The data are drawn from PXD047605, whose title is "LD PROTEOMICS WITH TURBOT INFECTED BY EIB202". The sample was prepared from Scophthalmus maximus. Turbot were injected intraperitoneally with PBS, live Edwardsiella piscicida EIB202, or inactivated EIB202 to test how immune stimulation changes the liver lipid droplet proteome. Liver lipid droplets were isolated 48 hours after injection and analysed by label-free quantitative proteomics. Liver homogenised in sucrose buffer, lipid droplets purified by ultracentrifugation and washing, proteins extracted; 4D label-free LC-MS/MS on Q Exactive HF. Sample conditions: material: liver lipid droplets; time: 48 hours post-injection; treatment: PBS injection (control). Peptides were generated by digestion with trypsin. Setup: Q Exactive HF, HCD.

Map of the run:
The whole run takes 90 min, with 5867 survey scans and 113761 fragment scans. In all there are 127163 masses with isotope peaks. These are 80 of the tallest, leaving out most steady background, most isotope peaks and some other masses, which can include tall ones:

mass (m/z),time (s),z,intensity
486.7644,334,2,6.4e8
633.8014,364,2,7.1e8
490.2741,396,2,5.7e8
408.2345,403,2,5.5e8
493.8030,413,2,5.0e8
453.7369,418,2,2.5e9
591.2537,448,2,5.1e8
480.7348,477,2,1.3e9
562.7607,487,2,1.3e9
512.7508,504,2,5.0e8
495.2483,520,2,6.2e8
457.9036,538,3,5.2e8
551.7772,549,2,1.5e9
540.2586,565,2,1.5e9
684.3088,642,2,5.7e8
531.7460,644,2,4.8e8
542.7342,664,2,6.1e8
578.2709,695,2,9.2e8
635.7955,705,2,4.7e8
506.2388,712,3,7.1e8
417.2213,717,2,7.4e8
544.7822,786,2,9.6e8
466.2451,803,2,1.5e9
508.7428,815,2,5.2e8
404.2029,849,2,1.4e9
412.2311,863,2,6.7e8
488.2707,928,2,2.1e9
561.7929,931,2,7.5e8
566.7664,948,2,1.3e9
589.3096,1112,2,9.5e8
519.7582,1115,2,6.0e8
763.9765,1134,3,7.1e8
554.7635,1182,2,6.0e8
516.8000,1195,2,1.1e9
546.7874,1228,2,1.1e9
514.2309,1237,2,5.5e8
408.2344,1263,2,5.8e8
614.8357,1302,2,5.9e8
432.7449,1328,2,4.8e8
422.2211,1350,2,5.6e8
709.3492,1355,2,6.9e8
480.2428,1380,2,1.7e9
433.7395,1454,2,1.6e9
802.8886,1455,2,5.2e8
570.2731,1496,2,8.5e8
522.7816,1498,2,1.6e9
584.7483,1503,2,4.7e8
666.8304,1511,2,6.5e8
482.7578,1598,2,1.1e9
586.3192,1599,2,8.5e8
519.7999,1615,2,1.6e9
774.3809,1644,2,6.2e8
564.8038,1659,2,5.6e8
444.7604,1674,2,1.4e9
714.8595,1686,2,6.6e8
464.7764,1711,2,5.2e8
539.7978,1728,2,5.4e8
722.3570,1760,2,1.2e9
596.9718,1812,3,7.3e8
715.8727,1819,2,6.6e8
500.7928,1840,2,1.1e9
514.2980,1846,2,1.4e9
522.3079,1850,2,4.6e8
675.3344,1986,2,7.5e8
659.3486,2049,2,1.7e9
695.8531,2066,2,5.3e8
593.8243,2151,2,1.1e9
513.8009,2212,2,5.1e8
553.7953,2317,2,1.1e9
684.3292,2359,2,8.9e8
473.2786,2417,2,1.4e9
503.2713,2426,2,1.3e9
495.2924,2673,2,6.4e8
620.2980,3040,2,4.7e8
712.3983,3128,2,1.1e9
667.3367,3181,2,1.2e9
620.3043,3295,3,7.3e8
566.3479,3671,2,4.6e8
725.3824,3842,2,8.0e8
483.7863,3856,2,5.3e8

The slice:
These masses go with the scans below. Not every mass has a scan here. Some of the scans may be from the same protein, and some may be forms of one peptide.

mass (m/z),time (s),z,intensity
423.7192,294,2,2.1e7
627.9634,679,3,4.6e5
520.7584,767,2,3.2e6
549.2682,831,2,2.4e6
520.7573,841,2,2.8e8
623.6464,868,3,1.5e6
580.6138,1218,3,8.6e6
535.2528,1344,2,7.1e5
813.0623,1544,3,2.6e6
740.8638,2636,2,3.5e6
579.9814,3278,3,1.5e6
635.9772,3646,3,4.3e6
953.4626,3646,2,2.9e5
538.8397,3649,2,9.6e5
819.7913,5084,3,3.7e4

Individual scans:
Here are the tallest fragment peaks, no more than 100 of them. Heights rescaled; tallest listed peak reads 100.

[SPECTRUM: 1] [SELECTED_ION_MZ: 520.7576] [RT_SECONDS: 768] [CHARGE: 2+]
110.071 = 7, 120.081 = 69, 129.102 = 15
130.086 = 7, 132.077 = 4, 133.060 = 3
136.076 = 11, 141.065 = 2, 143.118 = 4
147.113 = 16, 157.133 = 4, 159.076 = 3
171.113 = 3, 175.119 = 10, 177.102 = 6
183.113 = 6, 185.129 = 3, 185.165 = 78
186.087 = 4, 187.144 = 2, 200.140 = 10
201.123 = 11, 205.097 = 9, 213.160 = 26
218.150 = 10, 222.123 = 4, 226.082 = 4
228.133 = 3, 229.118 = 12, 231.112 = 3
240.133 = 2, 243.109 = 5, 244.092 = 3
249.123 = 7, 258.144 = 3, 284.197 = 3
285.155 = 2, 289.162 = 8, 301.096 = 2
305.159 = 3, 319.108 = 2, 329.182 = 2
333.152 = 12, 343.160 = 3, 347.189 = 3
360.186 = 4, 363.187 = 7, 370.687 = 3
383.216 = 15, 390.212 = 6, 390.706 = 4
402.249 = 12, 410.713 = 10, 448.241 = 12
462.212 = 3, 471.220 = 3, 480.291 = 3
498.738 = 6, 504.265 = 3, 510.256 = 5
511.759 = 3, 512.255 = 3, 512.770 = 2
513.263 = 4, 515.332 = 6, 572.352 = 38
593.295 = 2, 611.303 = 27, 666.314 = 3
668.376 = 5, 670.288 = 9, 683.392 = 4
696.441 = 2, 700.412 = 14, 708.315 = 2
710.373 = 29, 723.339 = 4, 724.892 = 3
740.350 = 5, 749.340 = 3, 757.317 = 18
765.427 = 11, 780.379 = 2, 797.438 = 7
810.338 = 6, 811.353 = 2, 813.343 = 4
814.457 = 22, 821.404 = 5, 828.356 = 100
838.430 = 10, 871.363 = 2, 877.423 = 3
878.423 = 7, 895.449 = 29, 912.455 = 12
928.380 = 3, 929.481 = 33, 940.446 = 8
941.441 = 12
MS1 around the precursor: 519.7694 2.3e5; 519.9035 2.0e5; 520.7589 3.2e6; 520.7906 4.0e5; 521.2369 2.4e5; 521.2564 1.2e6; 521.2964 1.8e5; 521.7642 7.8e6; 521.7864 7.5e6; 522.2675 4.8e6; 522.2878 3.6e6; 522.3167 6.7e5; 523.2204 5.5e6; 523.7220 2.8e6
Fragment matches: y1+ 147.11; y3+ 363.19; y4+ 510.26; y5+ 670.29; y6+ 757.32; y7+ 828.36; y8+ 941.44; y8++ 471.22; b2+ 213.16; b3+ 284.20; y1-H2O+ 129.10; y1-NH3+ 130.09; y2-H2O+ 258.14; y7-H2O+ 810.34; a2+ 185.17; internal ASC[Carbamidomethyl]-H2O 301.10; internal ASC[Carbamidomethyl] 319.11; Imm-F 120.08
Matches:
- VIASC[Carbamidomethyl]FSEK (confidence 99%)
Protein: Dehydrogenase/reductase 9 (DHRS9, A0A2U9AVC4)

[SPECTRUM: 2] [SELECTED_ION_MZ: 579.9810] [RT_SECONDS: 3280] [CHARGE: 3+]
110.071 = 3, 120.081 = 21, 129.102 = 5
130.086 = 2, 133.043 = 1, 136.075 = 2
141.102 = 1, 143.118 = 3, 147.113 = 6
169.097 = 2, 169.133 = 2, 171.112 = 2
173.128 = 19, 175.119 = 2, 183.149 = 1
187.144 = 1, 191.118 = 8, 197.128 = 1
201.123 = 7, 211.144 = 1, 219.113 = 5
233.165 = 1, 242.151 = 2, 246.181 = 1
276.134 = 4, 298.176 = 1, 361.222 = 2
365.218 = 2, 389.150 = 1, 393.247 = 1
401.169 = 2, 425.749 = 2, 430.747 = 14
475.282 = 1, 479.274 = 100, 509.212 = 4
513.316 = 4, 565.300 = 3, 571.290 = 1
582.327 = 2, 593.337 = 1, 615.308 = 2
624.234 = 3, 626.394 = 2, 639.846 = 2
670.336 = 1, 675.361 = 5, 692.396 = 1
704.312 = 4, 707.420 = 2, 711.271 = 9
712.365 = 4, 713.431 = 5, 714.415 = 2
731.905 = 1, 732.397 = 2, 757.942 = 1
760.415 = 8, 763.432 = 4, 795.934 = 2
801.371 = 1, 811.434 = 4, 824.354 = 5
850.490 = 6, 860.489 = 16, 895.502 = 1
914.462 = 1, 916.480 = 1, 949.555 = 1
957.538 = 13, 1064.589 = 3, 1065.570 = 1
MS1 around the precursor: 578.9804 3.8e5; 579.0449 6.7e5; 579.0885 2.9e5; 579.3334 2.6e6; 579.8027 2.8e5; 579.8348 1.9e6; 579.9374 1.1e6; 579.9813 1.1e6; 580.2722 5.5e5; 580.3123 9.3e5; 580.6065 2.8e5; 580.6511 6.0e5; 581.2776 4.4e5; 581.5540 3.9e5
Fragment matches: y1+ 175.12; y5+ 513.32; y6+ 626.39; y7+ 713.43; y8+ 850.49; y8++ 425.75; y9+ 949.56; y9++ 475.28; y10+ 1064.59; y11++ 582.33; y12++ 639.85; y13++ 675.36; y14++ 731.91; y15++ 760.42; y16++ 795.93; b2+ 219.11; b3+ 276.13; a2+ 191.12; internal AGL 242.15; internal SLP 298.18; internal ADVD 401.17; Imm-H 110.07; Imm-F 120.08
Matches:
- FAGLADVDVHSLPAGLR (confidence 99%)
Protein: Sec1 family domain containing 2 (SCFD2, A0A8D3AT47)

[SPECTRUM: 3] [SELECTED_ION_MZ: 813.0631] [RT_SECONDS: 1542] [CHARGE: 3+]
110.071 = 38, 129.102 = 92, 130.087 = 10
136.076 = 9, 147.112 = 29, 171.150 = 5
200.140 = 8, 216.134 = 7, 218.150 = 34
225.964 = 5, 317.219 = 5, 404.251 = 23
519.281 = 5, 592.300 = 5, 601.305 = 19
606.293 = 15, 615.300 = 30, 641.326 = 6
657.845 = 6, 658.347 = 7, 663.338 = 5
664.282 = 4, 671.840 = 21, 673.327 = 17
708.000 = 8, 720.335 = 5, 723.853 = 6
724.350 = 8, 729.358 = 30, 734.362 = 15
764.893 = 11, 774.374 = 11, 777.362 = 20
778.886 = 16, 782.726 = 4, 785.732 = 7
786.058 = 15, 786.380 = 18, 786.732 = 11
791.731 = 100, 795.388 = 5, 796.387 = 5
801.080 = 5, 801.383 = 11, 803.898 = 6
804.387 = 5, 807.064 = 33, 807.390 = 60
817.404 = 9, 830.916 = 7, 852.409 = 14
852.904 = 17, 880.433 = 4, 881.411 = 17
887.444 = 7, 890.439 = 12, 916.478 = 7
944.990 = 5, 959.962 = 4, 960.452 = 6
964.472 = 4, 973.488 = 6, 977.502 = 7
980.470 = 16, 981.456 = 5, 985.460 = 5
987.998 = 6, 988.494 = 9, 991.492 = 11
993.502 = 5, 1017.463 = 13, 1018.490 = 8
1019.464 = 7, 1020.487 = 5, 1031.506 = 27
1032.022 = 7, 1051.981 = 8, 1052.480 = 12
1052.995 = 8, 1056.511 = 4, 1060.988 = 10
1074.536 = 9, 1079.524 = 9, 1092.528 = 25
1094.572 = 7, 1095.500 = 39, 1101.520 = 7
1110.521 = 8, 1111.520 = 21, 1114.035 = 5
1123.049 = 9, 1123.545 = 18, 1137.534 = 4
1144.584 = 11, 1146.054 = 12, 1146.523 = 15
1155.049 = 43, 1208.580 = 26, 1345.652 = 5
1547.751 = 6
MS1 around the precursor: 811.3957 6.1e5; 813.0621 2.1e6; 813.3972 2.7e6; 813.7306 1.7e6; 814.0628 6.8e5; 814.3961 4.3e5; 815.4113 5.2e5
Fragment matches: y1+ 147.11; y2+ 218.15; y3+ 317.22; y4+ 404.25; y5+ 519.28; y7+ 734.36; y8+ 881.41; y9+ 980.47; y10+ 1095.50; y11+ 1208.58; y12+ 1345.65; y12++ 673.33; y13++ 723.85; y14+ 1547.75; y14++ 774.37; y15++ 830.92; y16++ 887.44; y18++ 988.00; y19++ 1031.51; y20++ 1111.52; y21++ 1155.05; b2+ 216.13; b6+ 664.28; b7+ 777.36; b8+ 890.44; b9+ 991.49; b10+ 1092.53; b11++ 615.30; b12++ 671.84; b13++ 729.36; b14++ 778.89; b15++ 852.41; b17++ 959.96; b18++ 1017.46; b19++ 1060.99; b20++ 1110.52; b21++ 1146.05; y1-H2O+ 129.10; y1-NH3+ 130.09; y2-H2O+ 200.14; y8-CH4SO+ 817.40; y9-CH4SO+ 916.48; y11-CH4SO+ 1144.58; y12-CH4SO++ 641.33; y20-CH4SO++ 1079.52; y21-CH4SO++ 1123.05; y21-NH3++ 1146.52; b9-H2O+ 973.49; b10-H2O+ 1074.54; b11-H2O++ 606.29; b12-NH3++ 663.34; b19-H2O++ 1051.98; b19-NH3++ 1052.48; b20-H2O++ 1101.52; b21-NH3++ 1137.53; precursor-CH4SO+++ 791.73; precursor-H2O+++ 807.06; precursor-NH3+++ 807.39; Imm-H 110.07; y13++ 13C 724.35; b15++ 13C 852.90; y18++ 13C 988.49; y21-CH4SO++ 13C 1123.55
Matches:
- KSC[Carbamidomethyl]SSNLLTTHLDVM[Oxidation]SQDSVAK (confidence 99%)
Protein: Dehydrogenase/reductase 9 (DHRS9, A0A2U9AVC4)

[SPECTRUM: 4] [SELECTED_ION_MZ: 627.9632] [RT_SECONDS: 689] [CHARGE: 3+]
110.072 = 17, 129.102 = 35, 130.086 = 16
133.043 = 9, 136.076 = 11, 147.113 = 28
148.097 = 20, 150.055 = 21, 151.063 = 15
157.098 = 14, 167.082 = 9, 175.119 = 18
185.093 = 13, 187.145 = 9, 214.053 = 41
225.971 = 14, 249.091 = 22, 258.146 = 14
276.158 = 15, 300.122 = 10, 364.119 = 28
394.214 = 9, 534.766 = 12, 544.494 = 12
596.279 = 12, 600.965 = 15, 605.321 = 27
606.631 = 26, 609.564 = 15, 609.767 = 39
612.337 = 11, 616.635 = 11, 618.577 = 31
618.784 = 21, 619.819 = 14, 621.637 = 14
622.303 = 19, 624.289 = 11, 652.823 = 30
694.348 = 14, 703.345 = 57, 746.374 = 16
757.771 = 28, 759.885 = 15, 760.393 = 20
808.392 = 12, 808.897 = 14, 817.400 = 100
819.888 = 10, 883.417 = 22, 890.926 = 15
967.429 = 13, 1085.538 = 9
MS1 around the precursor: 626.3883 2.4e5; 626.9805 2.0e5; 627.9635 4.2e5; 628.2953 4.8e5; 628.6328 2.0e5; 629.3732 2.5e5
Fragment matches: y1+ 147.11; y2+ 276.16; y7+ 746.37; y8+ 883.42; y13++ 652.82; y14++ 703.35; y15++ 759.89; y16++ 817.40; y17++ 890.93; b2+ 249.09; b3+ 364.12; y1-H2O+ 129.10; y1-NH3+ 130.09; y2-H2O+ 258.15; y14-H2O++ 694.35; y16-H2O++ 808.39; y16-NH3++ 808.90; b2-CH4SO+ 185.09; b3-CH4SO+ 300.12; precursor-CH4SO+++ 606.63; internal VG 157.10; Imm-H 110.07; y15++ 13C 760.39
Matches:
- TM[Oxidation]DLTGAVGHHGDNLAEK (confidence 99%)
Protein: Sec1 family domain containing 2 (SCFD2, A0A8D3AT47)

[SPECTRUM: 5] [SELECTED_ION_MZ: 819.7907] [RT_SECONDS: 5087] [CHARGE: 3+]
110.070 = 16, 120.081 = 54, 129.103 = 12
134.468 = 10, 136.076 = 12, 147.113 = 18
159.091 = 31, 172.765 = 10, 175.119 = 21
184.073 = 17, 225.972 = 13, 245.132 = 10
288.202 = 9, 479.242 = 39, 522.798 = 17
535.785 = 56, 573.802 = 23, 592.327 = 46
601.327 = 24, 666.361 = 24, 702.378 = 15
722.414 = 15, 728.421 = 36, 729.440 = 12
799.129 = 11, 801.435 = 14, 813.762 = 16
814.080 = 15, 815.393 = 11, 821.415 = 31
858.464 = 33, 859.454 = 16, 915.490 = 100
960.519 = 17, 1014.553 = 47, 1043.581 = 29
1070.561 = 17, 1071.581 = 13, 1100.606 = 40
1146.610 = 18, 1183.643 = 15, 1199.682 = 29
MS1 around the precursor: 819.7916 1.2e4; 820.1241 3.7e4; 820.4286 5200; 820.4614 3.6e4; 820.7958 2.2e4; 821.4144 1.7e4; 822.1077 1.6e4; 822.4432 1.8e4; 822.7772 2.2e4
Fragment matches: y1+ 175.12; y2+ 288.20; y5+ 601.33; y6+ 702.38; y7+ 801.44; y8+ 858.46; y9+ 915.49; y10+ 1014.55; b9++ 479.24; b10+ 1070.56; b10++ 535.79; b11+ 1183.64; b11++ 592.33; Imm-H 110.07; Imm-F 120.08
Matches:
- PHPSDNPVLLLFLVGGVTPSELR (confidence 99%)
Protein: Sec1 family domain containing 2 (SCFD2, A0A8D3AT47)

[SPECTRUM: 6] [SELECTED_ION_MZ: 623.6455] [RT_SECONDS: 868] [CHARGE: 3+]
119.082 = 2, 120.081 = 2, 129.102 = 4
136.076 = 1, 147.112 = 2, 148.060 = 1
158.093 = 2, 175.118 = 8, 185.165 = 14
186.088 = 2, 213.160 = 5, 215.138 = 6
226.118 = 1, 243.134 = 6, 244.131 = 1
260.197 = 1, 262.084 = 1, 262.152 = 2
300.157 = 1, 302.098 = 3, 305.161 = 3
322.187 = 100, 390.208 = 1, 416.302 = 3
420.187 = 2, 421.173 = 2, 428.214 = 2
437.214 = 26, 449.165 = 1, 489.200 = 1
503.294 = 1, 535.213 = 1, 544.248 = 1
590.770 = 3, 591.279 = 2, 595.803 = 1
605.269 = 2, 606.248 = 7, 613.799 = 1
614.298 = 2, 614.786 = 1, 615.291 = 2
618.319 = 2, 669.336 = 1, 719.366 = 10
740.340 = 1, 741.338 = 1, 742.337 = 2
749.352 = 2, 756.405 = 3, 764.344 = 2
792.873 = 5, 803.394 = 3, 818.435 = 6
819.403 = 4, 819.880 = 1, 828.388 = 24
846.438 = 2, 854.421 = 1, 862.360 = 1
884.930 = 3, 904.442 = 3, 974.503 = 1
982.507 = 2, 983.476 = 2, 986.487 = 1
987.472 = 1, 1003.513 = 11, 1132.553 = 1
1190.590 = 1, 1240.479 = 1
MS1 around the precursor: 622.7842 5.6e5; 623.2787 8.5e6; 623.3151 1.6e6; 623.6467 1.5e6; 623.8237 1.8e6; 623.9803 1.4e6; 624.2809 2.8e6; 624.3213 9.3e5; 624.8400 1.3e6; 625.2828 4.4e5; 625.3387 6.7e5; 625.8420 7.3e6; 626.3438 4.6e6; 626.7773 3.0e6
Fragment matches: y1+ 147.11; y3+ 416.30; y7+ 846.44; y10+ 1190.59; y10++ 595.80; y11++ 669.34; y12++ 749.35; y13++ 792.87; y14++ 828.39; y15++ 884.93; b2+ 213.16; y1-H2O+ 129.10; y12-H2O++ 740.34; y14-NH3++ 819.88; a2+ 185.17; Imm-F 120.08
Matches:
- VIASC[Carbamidomethyl]FSEKGEEDLRK picked at isotope +1 (confidence 99%)
Protein: Dehydrogenase/reductase 9 (DHRS9, A0A2U9AVC4)

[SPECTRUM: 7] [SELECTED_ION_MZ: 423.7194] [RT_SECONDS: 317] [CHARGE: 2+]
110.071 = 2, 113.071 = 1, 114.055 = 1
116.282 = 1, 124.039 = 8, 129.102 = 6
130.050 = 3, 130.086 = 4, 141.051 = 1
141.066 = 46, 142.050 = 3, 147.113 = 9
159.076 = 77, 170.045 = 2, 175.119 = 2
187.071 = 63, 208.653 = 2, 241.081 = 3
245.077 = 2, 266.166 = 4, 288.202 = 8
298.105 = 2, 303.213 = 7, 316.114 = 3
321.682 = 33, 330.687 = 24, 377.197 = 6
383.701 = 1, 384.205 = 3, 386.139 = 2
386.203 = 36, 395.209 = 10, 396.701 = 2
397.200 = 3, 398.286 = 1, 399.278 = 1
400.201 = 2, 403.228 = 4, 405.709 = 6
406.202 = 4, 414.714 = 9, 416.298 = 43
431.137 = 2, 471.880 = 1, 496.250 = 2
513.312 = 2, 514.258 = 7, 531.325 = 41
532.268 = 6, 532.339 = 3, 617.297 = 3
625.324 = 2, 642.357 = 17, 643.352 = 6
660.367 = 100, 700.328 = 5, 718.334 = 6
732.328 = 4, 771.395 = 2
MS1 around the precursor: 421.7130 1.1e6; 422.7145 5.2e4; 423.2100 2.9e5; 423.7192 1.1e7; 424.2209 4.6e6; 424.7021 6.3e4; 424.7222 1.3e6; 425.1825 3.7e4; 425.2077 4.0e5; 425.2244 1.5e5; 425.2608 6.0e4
Fragment matches: y1+ 147.11; y2+ 303.21; y3+ 416.30; y4+ 531.33; y4++ 266.17; y5+ 660.37; y5++ 330.69; y6++ 395.21; b2+ 187.07; b3+ 316.11; b4+ 431.14; b6+ 700.33; y1-H2O+ 129.10; y1-NH3+ 130.09; y3-H2O+ 398.29; y4-H2O+ 513.31; y5-H2O+ 642.36; y5-H2O++ 321.68; y6-H2O+ 771.40; y6-H2O++ 386.20; b3-H2O+ 298.11; a2+ 159.08; precursor-H2O++ 414.71; internal ED 245.08
Matches:
- GEEDLRK (confidence 95%)
Protein: Dehydrogenase/reductase 9 (DHRS9, A0A2U9AVC4)

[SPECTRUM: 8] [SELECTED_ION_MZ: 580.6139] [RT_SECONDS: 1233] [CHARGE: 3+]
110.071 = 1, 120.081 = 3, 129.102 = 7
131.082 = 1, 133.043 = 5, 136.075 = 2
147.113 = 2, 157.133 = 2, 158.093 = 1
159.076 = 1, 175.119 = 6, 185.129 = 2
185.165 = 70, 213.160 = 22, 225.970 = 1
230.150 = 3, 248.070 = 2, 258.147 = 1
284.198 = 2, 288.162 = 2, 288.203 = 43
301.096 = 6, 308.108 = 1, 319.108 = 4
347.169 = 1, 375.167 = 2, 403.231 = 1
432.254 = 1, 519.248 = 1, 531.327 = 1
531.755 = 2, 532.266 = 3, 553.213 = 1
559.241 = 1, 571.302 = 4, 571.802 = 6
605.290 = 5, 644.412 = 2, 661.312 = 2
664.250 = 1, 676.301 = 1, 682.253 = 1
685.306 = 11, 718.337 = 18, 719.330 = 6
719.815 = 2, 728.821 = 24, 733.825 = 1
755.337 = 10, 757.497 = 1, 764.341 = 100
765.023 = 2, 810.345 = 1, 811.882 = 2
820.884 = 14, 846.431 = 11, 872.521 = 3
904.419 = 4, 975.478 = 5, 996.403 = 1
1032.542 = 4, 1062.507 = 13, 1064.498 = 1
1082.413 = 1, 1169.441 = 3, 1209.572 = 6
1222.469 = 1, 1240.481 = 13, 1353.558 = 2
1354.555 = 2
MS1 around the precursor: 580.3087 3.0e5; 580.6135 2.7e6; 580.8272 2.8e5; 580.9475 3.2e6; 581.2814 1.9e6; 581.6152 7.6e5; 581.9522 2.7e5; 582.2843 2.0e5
Compared with scan 1, this peptide measures about 699.32 Da heavier. Recurring here: that scan's b2+ and b3+. Shifted by that mass, divided by the ion's charge: scan 1's y1+ to 846.43 (y7+ here), y3+ to 1062.51 (y9+ here), y4+ to 1209.57 (y10+ here), y8++ to 820.88 (y14++ here).
Fragment matches: y1+ 175.12; y2+ 288.20; y3+ 403.23; y4+ 532.27; y5+ 661.31; y6+ 718.34; y7+ 846.43; y8+ 975.48; y9+ 1062.51; y9++ 531.76; y10+ 1209.57; y10++ 605.29; y11++ 685.31; y12++ 728.82; y13++ 764.34; y14++ 820.88; b2+ 213.16; b3+ 284.20; y1-NH3+ 158.09; y11-H2O++ 676.30; y12-H2O++ 719.82; y13-H2O++ 755.34; y14-H2O++ 811.88; a2+ 185.17; internal AS-CO 131.08; internal IA-CO 157.13; internal AS 159.08; internal IA 185.13; internal EK-CO 230.15; internal SC[Carbamidomethyl] 248.07; internal EK 258.15; internal ASC[Carbamidomethyl]-H2O 301.10; internal C[Carbamidomethyl]F 308.11; internal ASC[Carbamidomethyl] 319.11; Imm-F 120.08; Imm-C(cam) 133.04
Matches:
- VIASC[Carbamidomethyl]FSEKGEEDLR (confidence 99%)
Protein: Dehydrogenase/reductase 9 (DHRS9, A0A2U9AVC4)
Looks chimeric with: KC[Carbamidomethyl]DIIVISGR/2 at m/z 580.83, with y4+ 432.25; y5+ 531.33; y6+ 644.41; y7+ 757.50; y8+ 872.52

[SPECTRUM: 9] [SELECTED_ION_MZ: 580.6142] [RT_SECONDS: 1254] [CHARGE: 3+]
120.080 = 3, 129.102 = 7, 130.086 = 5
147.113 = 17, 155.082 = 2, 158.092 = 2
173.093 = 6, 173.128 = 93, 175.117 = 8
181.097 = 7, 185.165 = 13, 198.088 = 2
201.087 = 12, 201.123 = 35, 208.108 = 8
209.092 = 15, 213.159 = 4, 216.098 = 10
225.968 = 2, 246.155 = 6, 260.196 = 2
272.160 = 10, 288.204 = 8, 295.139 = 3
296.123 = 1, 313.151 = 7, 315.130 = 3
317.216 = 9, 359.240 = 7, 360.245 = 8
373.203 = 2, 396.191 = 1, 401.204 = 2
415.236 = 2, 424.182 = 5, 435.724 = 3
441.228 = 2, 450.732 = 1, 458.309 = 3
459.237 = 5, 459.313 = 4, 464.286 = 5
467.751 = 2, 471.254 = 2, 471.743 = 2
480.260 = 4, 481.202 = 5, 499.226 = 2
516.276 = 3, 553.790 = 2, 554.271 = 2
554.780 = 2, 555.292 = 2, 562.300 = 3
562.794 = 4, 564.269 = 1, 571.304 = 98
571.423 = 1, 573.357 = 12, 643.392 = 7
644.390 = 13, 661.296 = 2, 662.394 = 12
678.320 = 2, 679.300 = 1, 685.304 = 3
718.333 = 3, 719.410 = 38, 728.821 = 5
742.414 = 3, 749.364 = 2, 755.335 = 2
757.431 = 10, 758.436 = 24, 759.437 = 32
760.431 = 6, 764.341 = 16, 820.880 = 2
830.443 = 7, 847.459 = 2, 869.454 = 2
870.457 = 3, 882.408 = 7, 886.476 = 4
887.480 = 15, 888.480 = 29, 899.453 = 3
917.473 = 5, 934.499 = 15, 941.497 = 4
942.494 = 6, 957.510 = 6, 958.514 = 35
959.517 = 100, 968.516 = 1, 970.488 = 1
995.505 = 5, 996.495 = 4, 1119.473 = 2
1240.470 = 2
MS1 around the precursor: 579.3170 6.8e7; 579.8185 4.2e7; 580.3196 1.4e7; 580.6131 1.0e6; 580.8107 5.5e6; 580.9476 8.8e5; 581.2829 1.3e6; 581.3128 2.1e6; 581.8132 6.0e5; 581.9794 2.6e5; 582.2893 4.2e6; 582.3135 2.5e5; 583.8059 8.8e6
Same precursor as scan 8 and at about the same time. Shared peaks include scan 8's b2+, y1+, y2+, y6+, y11++, y12++, y13++ and y14++.
Fragment matches: y1+ 175.12; y2+ 288.20; y6+ 718.33; y11++ 685.30; y12++ 728.82; y13++ 764.34; y14++ 820.88; b2+ 213.16; b6+ 678.32; y1-NH3+ 158.09; y13-H2O++ 755.34; a2+ 185.17; Imm-F 120.08
Matches:
- VIASC[Carbamidomethyl]FSEKGEEDLR (confidence 90%)
Protein: Dehydrogenase/reductase 9 (DHRS9, A0A2U9AVC4)
Looks chimeric with: QPSQGPTFGIK/2 at m/z 580.31, with y1+ 147.11; y2+ 260.20; b3+ 313.15; y3+ 317.22; y4+ 464.29; y7+ 719.41; y9+ 934.50

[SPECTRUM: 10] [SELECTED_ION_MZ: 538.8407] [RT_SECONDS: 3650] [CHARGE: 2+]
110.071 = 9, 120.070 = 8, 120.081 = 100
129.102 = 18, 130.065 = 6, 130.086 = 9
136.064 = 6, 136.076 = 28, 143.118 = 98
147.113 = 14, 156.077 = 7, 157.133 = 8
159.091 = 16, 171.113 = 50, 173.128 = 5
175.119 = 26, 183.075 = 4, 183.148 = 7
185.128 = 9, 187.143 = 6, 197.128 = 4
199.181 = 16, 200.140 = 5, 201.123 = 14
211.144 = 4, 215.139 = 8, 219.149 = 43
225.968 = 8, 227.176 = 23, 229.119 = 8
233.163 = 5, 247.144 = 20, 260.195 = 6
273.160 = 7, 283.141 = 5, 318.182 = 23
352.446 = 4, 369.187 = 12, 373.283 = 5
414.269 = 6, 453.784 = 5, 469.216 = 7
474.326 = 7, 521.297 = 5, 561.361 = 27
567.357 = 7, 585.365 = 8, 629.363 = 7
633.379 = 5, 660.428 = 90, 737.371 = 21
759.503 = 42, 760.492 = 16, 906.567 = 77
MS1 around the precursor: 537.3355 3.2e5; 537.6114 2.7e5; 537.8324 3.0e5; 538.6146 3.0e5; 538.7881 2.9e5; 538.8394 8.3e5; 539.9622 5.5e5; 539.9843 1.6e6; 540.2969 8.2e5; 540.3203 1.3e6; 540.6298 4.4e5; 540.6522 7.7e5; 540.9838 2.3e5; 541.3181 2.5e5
Fragment matches: y1+ 147.11; y2+ 260.20; y3+ 373.28; y4+ 474.33; y5+ 561.36; y6+ 660.43; y7+ 759.50; y8+ 906.57; y8++ 453.78; b2+ 171.11; b3+ 318.18; y1-H2O+ 129.10; y1-NH3+ 130.09; a2+ 143.12; internal TL-CO 187.14; internal TL-H2O 197.13; internal LL-CO 199.18; internal TL 215.14; internal VF-CO 219.15; internal LL 227.18; internal VF 247.14; Imm-F 120.08
Matches:
- AVFVVSTLLK (confidence 99%)
Protein: Sec1 family domain containing 2 (SCFD2, A0A8D3AT47)

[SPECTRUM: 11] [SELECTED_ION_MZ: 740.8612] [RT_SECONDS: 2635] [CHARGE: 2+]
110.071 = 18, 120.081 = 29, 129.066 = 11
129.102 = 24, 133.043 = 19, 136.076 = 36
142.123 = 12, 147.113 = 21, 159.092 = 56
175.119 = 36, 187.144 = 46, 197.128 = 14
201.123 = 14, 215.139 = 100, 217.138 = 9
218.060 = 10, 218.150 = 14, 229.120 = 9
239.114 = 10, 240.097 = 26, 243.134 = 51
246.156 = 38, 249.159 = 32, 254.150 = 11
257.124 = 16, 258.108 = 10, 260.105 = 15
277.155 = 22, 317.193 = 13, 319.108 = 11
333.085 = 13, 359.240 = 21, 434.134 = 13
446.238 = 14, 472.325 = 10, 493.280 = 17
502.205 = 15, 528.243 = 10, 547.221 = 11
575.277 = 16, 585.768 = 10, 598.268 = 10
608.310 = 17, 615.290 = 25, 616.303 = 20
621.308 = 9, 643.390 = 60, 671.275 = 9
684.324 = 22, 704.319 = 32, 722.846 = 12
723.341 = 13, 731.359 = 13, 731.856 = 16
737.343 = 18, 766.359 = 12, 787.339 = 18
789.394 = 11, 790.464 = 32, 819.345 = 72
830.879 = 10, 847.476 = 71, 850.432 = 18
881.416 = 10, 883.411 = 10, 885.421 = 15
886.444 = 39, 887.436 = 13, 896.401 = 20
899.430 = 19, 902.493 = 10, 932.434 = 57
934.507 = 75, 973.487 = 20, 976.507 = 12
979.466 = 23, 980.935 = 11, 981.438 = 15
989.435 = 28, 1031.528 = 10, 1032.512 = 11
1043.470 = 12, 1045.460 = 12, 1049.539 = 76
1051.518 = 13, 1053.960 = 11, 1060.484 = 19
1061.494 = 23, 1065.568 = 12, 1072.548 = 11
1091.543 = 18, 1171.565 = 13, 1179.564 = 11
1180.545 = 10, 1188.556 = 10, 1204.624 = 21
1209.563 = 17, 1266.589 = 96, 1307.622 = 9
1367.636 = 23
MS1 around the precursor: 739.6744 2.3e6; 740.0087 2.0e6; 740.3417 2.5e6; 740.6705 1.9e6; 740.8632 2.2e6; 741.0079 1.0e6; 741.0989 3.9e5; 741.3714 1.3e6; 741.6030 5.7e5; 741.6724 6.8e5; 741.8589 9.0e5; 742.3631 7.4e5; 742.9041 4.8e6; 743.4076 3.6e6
Fragment matches: y1+ 175.12; y2+ 246.16; y3+ 359.24; y4+ 472.33; y6+ 643.39; y7+ 790.46; y8+ 847.48; y9+ 934.51; y10+ 1049.54; y11+ 1209.56; y12+ 1266.59; y13+ 1367.64; y13++ 684.32; b2+ 215.14; b5+ 547.22; y10-H2O+ 1031.53; y10-NH3+ 1032.51; b2-H2O+ 197.13; b3-H2O+ 254.15; a2+ 187.14; precursor-H2O++ 731.86; internal TGC[Carbamidomethyl] 319.11; internal GC[Carbamidomethyl]D 333.09; internal TGC[Carbamidomethyl]D 434.13; Imm-F 120.08; Imm-C(cam) 133.04
Matches:
- ITGC[Carbamidomethyl]DSGFGNLLAR (confidence 99%)
Protein: Dehydrogenase/reductase 9 (DHRS9, A0A2U9AVC4)

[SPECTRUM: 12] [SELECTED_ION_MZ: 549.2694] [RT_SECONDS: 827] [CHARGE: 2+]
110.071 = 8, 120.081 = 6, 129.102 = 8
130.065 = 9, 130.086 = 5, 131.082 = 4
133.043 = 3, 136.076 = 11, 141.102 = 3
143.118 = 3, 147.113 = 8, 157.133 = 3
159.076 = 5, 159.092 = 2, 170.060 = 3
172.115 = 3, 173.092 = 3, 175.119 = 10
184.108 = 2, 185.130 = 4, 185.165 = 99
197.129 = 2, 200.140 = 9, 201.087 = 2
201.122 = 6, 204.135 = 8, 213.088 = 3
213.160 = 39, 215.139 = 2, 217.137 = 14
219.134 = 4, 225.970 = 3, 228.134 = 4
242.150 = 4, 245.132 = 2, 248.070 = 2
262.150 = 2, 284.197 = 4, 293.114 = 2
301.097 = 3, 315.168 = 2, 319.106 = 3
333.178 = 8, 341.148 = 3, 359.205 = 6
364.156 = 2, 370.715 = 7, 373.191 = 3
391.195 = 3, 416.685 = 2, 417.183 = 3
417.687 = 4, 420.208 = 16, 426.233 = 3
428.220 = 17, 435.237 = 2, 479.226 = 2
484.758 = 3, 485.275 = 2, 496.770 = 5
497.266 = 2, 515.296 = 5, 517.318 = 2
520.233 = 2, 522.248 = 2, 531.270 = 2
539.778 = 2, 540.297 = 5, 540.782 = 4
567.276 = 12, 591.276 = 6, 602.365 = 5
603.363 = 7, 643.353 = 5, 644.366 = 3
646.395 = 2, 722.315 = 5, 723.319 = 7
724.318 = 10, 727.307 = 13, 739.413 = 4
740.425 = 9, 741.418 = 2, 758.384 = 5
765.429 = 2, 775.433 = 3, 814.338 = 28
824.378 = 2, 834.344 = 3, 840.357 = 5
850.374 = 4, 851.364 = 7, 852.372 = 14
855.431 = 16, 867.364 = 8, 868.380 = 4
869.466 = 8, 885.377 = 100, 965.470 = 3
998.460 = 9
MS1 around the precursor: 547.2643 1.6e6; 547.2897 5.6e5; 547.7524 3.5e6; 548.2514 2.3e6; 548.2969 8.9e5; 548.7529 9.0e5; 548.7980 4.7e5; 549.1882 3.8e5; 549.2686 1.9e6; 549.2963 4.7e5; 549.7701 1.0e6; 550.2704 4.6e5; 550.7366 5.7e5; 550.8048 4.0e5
Against scan 1, this peptide measures about 57.02 Da heavier. Recurring here: that scan's b2+, b3+ and y1+. Shifted by that mass: that scan's y3+ to 420.21, y4+ to 567.28, y5+ to 727.31, y6+ to 814.34, y7+ to 885.38.
Fragment matches: y1+ 147.11; y2+ 333.18; y3+ 420.21; y4+ 567.28; y5+ 727.31; y5++ 364.16; y6+ 814.34; y7+ 885.38; y8+ 998.46; b2+ 213.16; b3+ 284.20; y1-H2O+ 129.10; y1-NH3+ 130.09; y2-H2O+ 315.17; y7-H2O+ 867.36; a2+ 185.17; internal AS-CO 131.08; internal IA-CO 157.13; internal AS 159.08; internal IA 185.13; internal SC[Carbamidomethyl] 248.07; internal ASC[Carbamidomethyl]-H2O 301.10; internal ASC[Carbamidomethyl] 319.11; Imm-F 120.08; Imm-C(cam) 133.04
Matches:
- VIASC[Carbamidomethyl]FSE[Carbamidomethyl]K (confidence 75%)
- something else (confidence 25%)
Protein: Dehydrogenase/reductase 9 (DHRS9, A0A2U9AVC4), if the peptide is right

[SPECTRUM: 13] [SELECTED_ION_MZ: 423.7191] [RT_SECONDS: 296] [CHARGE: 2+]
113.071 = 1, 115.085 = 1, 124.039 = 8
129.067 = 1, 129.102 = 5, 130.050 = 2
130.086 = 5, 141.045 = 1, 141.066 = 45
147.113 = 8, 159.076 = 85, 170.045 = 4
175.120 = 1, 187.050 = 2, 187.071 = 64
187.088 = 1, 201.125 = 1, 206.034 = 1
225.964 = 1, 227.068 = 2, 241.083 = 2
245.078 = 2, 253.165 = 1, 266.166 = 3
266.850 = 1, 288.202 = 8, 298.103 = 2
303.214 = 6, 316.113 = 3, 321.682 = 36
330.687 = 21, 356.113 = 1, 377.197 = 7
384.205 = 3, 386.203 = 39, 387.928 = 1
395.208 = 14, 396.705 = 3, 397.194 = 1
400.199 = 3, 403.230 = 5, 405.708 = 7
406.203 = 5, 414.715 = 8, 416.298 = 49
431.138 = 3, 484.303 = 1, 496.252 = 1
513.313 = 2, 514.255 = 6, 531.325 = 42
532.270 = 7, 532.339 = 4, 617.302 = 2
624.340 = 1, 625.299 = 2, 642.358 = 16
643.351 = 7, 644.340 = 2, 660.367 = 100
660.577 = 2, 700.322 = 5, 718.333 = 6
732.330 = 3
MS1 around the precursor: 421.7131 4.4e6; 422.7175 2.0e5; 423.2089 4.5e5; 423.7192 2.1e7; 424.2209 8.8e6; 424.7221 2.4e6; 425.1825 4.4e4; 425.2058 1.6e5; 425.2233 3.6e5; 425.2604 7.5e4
The same precursor as scan 7 and at about the same time. Recurring here: scan 7's y1+, y2+, y3+, y4+, y4++, y5+, y5++ and y6++.
Fragment matches: y1+ 147.11; y2+ 303.21; y3+ 416.30; y4+ 531.33; y4++ 266.17; y5+ 660.37; y5++ 330.69; y6++ 395.21; b2+ 187.07; b3+ 316.11; b4+ 431.14; b6+ 700.32; y1-H2O+ 129.10; y1-NH3+ 130.09; y4-H2O+ 513.31; y5-H2O+ 642.36; y5-H2O++ 321.68; y6-H2O++ 386.20; b3-H2O+ 298.10; a2+ 159.08; precursor-H2O++ 414.72; internal ED-H2O 227.07; internal ED 245.08
Matches:
- GEEDLRK (confidence 95%)
Protein: Dehydrogenase/reductase 9 (DHRS9, A0A2U9AVC4)

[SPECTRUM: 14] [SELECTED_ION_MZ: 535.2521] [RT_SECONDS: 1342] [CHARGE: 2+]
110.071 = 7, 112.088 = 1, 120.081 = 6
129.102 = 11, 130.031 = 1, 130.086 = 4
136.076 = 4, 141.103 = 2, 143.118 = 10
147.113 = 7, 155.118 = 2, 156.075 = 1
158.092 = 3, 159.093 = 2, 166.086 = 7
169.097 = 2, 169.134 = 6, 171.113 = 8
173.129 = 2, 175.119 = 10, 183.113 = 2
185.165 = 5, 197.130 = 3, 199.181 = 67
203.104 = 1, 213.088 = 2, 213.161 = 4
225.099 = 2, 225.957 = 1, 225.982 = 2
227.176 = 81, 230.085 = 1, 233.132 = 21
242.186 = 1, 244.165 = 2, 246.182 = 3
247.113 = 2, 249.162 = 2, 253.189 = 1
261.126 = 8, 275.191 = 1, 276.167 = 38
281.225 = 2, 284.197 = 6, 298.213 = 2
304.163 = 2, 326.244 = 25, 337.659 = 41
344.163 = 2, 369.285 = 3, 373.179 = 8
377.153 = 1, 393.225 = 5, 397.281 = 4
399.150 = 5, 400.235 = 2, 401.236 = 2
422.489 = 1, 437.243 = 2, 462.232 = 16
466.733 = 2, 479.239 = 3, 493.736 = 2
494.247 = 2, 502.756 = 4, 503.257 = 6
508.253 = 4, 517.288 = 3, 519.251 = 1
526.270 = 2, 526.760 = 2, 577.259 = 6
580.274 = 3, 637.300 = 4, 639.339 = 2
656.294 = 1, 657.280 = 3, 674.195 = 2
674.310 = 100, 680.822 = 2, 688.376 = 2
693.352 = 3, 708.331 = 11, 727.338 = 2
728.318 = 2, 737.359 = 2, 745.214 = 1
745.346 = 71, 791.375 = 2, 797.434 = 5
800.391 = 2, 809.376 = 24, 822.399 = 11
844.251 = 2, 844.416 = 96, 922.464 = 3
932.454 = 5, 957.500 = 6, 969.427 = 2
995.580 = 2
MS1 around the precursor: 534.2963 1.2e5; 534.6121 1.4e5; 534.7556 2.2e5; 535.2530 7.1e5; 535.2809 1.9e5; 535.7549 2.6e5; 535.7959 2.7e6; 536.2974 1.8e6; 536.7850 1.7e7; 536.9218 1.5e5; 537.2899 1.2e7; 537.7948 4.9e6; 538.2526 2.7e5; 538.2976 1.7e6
Fragment matches: y1+ 175.12; y3+ 393.23; y4+ 508.25; y5+ 637.30; y6+ 708.33; y7+ 809.38; y8+ 922.46; b2+ 261.13; y1-NH3+ 158.09; y7-H2O+ 791.38; b2-CH4SO+ 197.13; b3-H2O+ 344.16; a2+ 233.13; precursor-CH4SO++ 503.26; Imm-R-NH3 112.09; Imm-F 120.08
Matches:
- M[Oxidation]LTAEDFAR (confidence 90%)
Protein: Sec1 family domain containing 2 (SCFD2, A0A8D3AT47)
Looks chimeric with: LLVAPDADTR/2 at m/z 535.80, with b2+ 227.18; y2+ 276.17; b3+ 326.24; b4+ 397.28; y4+ 462.23; y5+ 577.26; y6+ 674.31; y7+ 745.35; y8+ 844.42; y9+ 957.50

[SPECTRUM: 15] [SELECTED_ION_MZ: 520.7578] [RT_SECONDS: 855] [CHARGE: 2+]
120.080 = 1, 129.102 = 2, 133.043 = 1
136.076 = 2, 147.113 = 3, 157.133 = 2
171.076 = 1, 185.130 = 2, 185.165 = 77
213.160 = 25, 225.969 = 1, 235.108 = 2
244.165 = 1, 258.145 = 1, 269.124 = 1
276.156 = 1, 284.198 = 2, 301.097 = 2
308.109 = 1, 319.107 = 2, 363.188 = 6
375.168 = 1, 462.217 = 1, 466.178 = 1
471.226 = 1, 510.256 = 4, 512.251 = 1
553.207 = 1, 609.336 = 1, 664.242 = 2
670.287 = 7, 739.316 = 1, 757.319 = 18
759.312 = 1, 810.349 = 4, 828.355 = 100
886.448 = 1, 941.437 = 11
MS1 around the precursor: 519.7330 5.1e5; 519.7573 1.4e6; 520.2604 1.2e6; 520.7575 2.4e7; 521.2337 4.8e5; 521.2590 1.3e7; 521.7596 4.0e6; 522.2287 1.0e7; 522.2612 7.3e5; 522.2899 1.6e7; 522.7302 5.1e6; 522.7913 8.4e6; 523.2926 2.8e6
Same precursor as scan 1. Shared peaks include scan 1's y1+, y3+, y4+, y5+, y6+, y7+, y8+ and y8++.
Fragment matches: y1+ 147.11; y2+ 276.16; y3+ 363.19; y4+ 510.26; y5+ 670.29; y6+ 757.32; y7+ 828.36; y8+ 941.44; y8++ 471.23; b2+ 213.16; b3+ 284.20; y1-H2O+ 129.10; y2-H2O+ 258.15; y7-H2O+ 810.35; y8-H2O++ 462.22; a2+ 185.17; internal IA-CO 157.13; internal IA 185.13; internal FS 235.11; internal ASC[Carbamidomethyl]-H2O 301.10; internal C[Carbamidomethyl]F 308.11; internal ASC[Carbamidomethyl] 319.11; internal ASC[Carbamidomethyl]F 466.18; Imm-F 120.08; Imm-C(cam) 133.04
Matches:
- VIASC[Carbamidomethyl]FSEK (confidence 99%)
Protein: Dehydrogenase/reductase 9 (DHRS9, A0A2U9AVC4)

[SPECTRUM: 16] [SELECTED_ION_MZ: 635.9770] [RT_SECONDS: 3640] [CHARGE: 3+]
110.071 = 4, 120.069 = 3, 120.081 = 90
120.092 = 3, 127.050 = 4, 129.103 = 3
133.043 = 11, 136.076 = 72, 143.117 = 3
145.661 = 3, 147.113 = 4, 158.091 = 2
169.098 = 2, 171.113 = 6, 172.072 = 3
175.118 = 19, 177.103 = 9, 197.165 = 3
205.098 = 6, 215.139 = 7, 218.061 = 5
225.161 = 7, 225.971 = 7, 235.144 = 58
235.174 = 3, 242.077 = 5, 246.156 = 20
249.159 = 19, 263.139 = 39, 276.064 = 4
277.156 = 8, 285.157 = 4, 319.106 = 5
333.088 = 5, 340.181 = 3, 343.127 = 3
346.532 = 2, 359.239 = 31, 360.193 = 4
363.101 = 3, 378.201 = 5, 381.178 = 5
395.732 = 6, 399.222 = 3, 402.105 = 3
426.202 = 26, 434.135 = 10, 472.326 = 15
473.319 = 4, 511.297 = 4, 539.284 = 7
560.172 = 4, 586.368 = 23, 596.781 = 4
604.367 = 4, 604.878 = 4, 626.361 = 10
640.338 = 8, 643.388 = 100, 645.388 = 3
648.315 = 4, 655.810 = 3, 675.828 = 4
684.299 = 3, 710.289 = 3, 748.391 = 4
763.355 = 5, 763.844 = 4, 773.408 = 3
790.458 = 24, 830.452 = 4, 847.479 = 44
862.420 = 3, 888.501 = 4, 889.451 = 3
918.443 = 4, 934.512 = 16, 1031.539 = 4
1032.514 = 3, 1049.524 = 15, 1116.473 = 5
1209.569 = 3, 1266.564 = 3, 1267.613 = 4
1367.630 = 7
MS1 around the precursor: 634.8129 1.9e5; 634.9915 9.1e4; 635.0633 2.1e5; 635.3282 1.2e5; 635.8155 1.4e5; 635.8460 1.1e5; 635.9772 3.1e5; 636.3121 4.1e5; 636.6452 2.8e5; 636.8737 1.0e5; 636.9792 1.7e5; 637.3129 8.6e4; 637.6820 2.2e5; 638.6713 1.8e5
Compared with scan 11, the neutral mass is about 425.20 Da heavier. Recurring here: scan 11's y4+, y6+, y7+, y8+, y9+, y10+, y11+ and y13+. Moved by the same mass: scan 11's b2+ to 640.34 (b5+ here).
Fragment matches: y1+ 175.12; y2+ 246.16; y3+ 359.24; y4+ 472.33; y5+ 586.37; y6+ 643.39; y7+ 790.46; y7++ 395.73; y8+ 847.48; y9+ 934.51; y10+ 1049.52; y11+ 1209.57; y13+ 1367.63; b2+ 263.14; b3+ 426.20; b4+ 539.28; b5+ 640.34; b10+ 1116.47; y1-NH3+ 158.09; y6-NH3+ 626.36; y8-NH3+ 830.45; y10-H2O+ 1031.54; y10-NH3+ 1032.51; y11-NH3++ 596.78; a2+ 235.14; internal GN 172.07; internal GF-CO 177.10; internal GF 205.10; internal IT 215.14; internal GC[Carbamidomethyl] 218.06; internal YI-CO 249.16; internal C[Carbamidomethyl]D 276.06; internal YI 277.16; internal GNL 285.16; internal TGC[Carbamidomethyl] 319.11; internal GC[Carbamidomethyl]D 333.09; internal YIT-H2O 360.19; internal YIT 378.20; internal TGC[Carbamidomethyl]D 434.14; Imm-F 120.08; Imm-C(cam) 133.04; Imm-Y 136.08
Matches:
- YVYITGC[Carbamidomethyl]DSGFGNLLAR (confidence 99%)
Protein: Dehydrogenase/reductase 9 (DHRS9, A0A2U9AVC4)

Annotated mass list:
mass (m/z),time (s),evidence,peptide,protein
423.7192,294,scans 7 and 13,GEEDLRK,DHRS9
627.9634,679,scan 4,TM[Oxidation]DLTGAVGHHGDNLAEK,SCFD2
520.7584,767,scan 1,VIASC[Carbamidomethyl]FSEK,DHRS9
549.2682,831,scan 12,VIASC[Carbamidomethyl]FSE[Carbamidomethyl]K (uncertain),"DHRS9, if the peptide is right"
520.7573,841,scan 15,VIASC[Carbamidomethyl]FSEK,DHRS9
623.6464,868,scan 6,VIASC[Carbamidomethyl]FSEKGEEDLRK picked at isotope +1,DHRS9
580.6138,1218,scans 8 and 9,VIASC[Carbamidomethyl]FSEKGEEDLR,DHRS9
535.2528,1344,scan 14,M[Oxidation]LTAEDFAR,SCFD2
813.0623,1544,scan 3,KSC[Carbamidomethyl]SSNLLTTHLDVM[Oxidation]SQDSVAK,DHRS9
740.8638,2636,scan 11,ITGC[Carbamidomethyl]DSGFGNLLAR,DHRS9
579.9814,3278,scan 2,FAGLADVDVHSLPAGLR,SCFD2
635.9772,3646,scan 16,YVYITGC[Carbamidomethyl]DSGFGNLLAR,DHRS9
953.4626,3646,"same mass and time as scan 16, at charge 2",YVYITGC[Carbamidomethyl]DSGFGNLLAR,DHRS9
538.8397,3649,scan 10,AVFVVSTLLK,SCFD2
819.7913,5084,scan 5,PHPSDNPVLLLFLVGGVTPSELR,SCFD2

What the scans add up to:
- Scans 1, 3, 6, 7, 8, 9, 11, 13, 15 and 16: 7 peptides of Dehydrogenase/reductase 9 (DHRS9, A0A2U9AVC4). These scans cover residues 31-47 and 56-92 of its 318 residues. Scan 12 may belong here too.
- Scans 2, 4, 5, 10 and 14: 5 peptides of Sec1 family domain containing 2 (SCFD2, A0A8D3AT47). These scans cover residues 1-9, 70-79, 189-205, 267-284 and 628-650 of its 694 residues.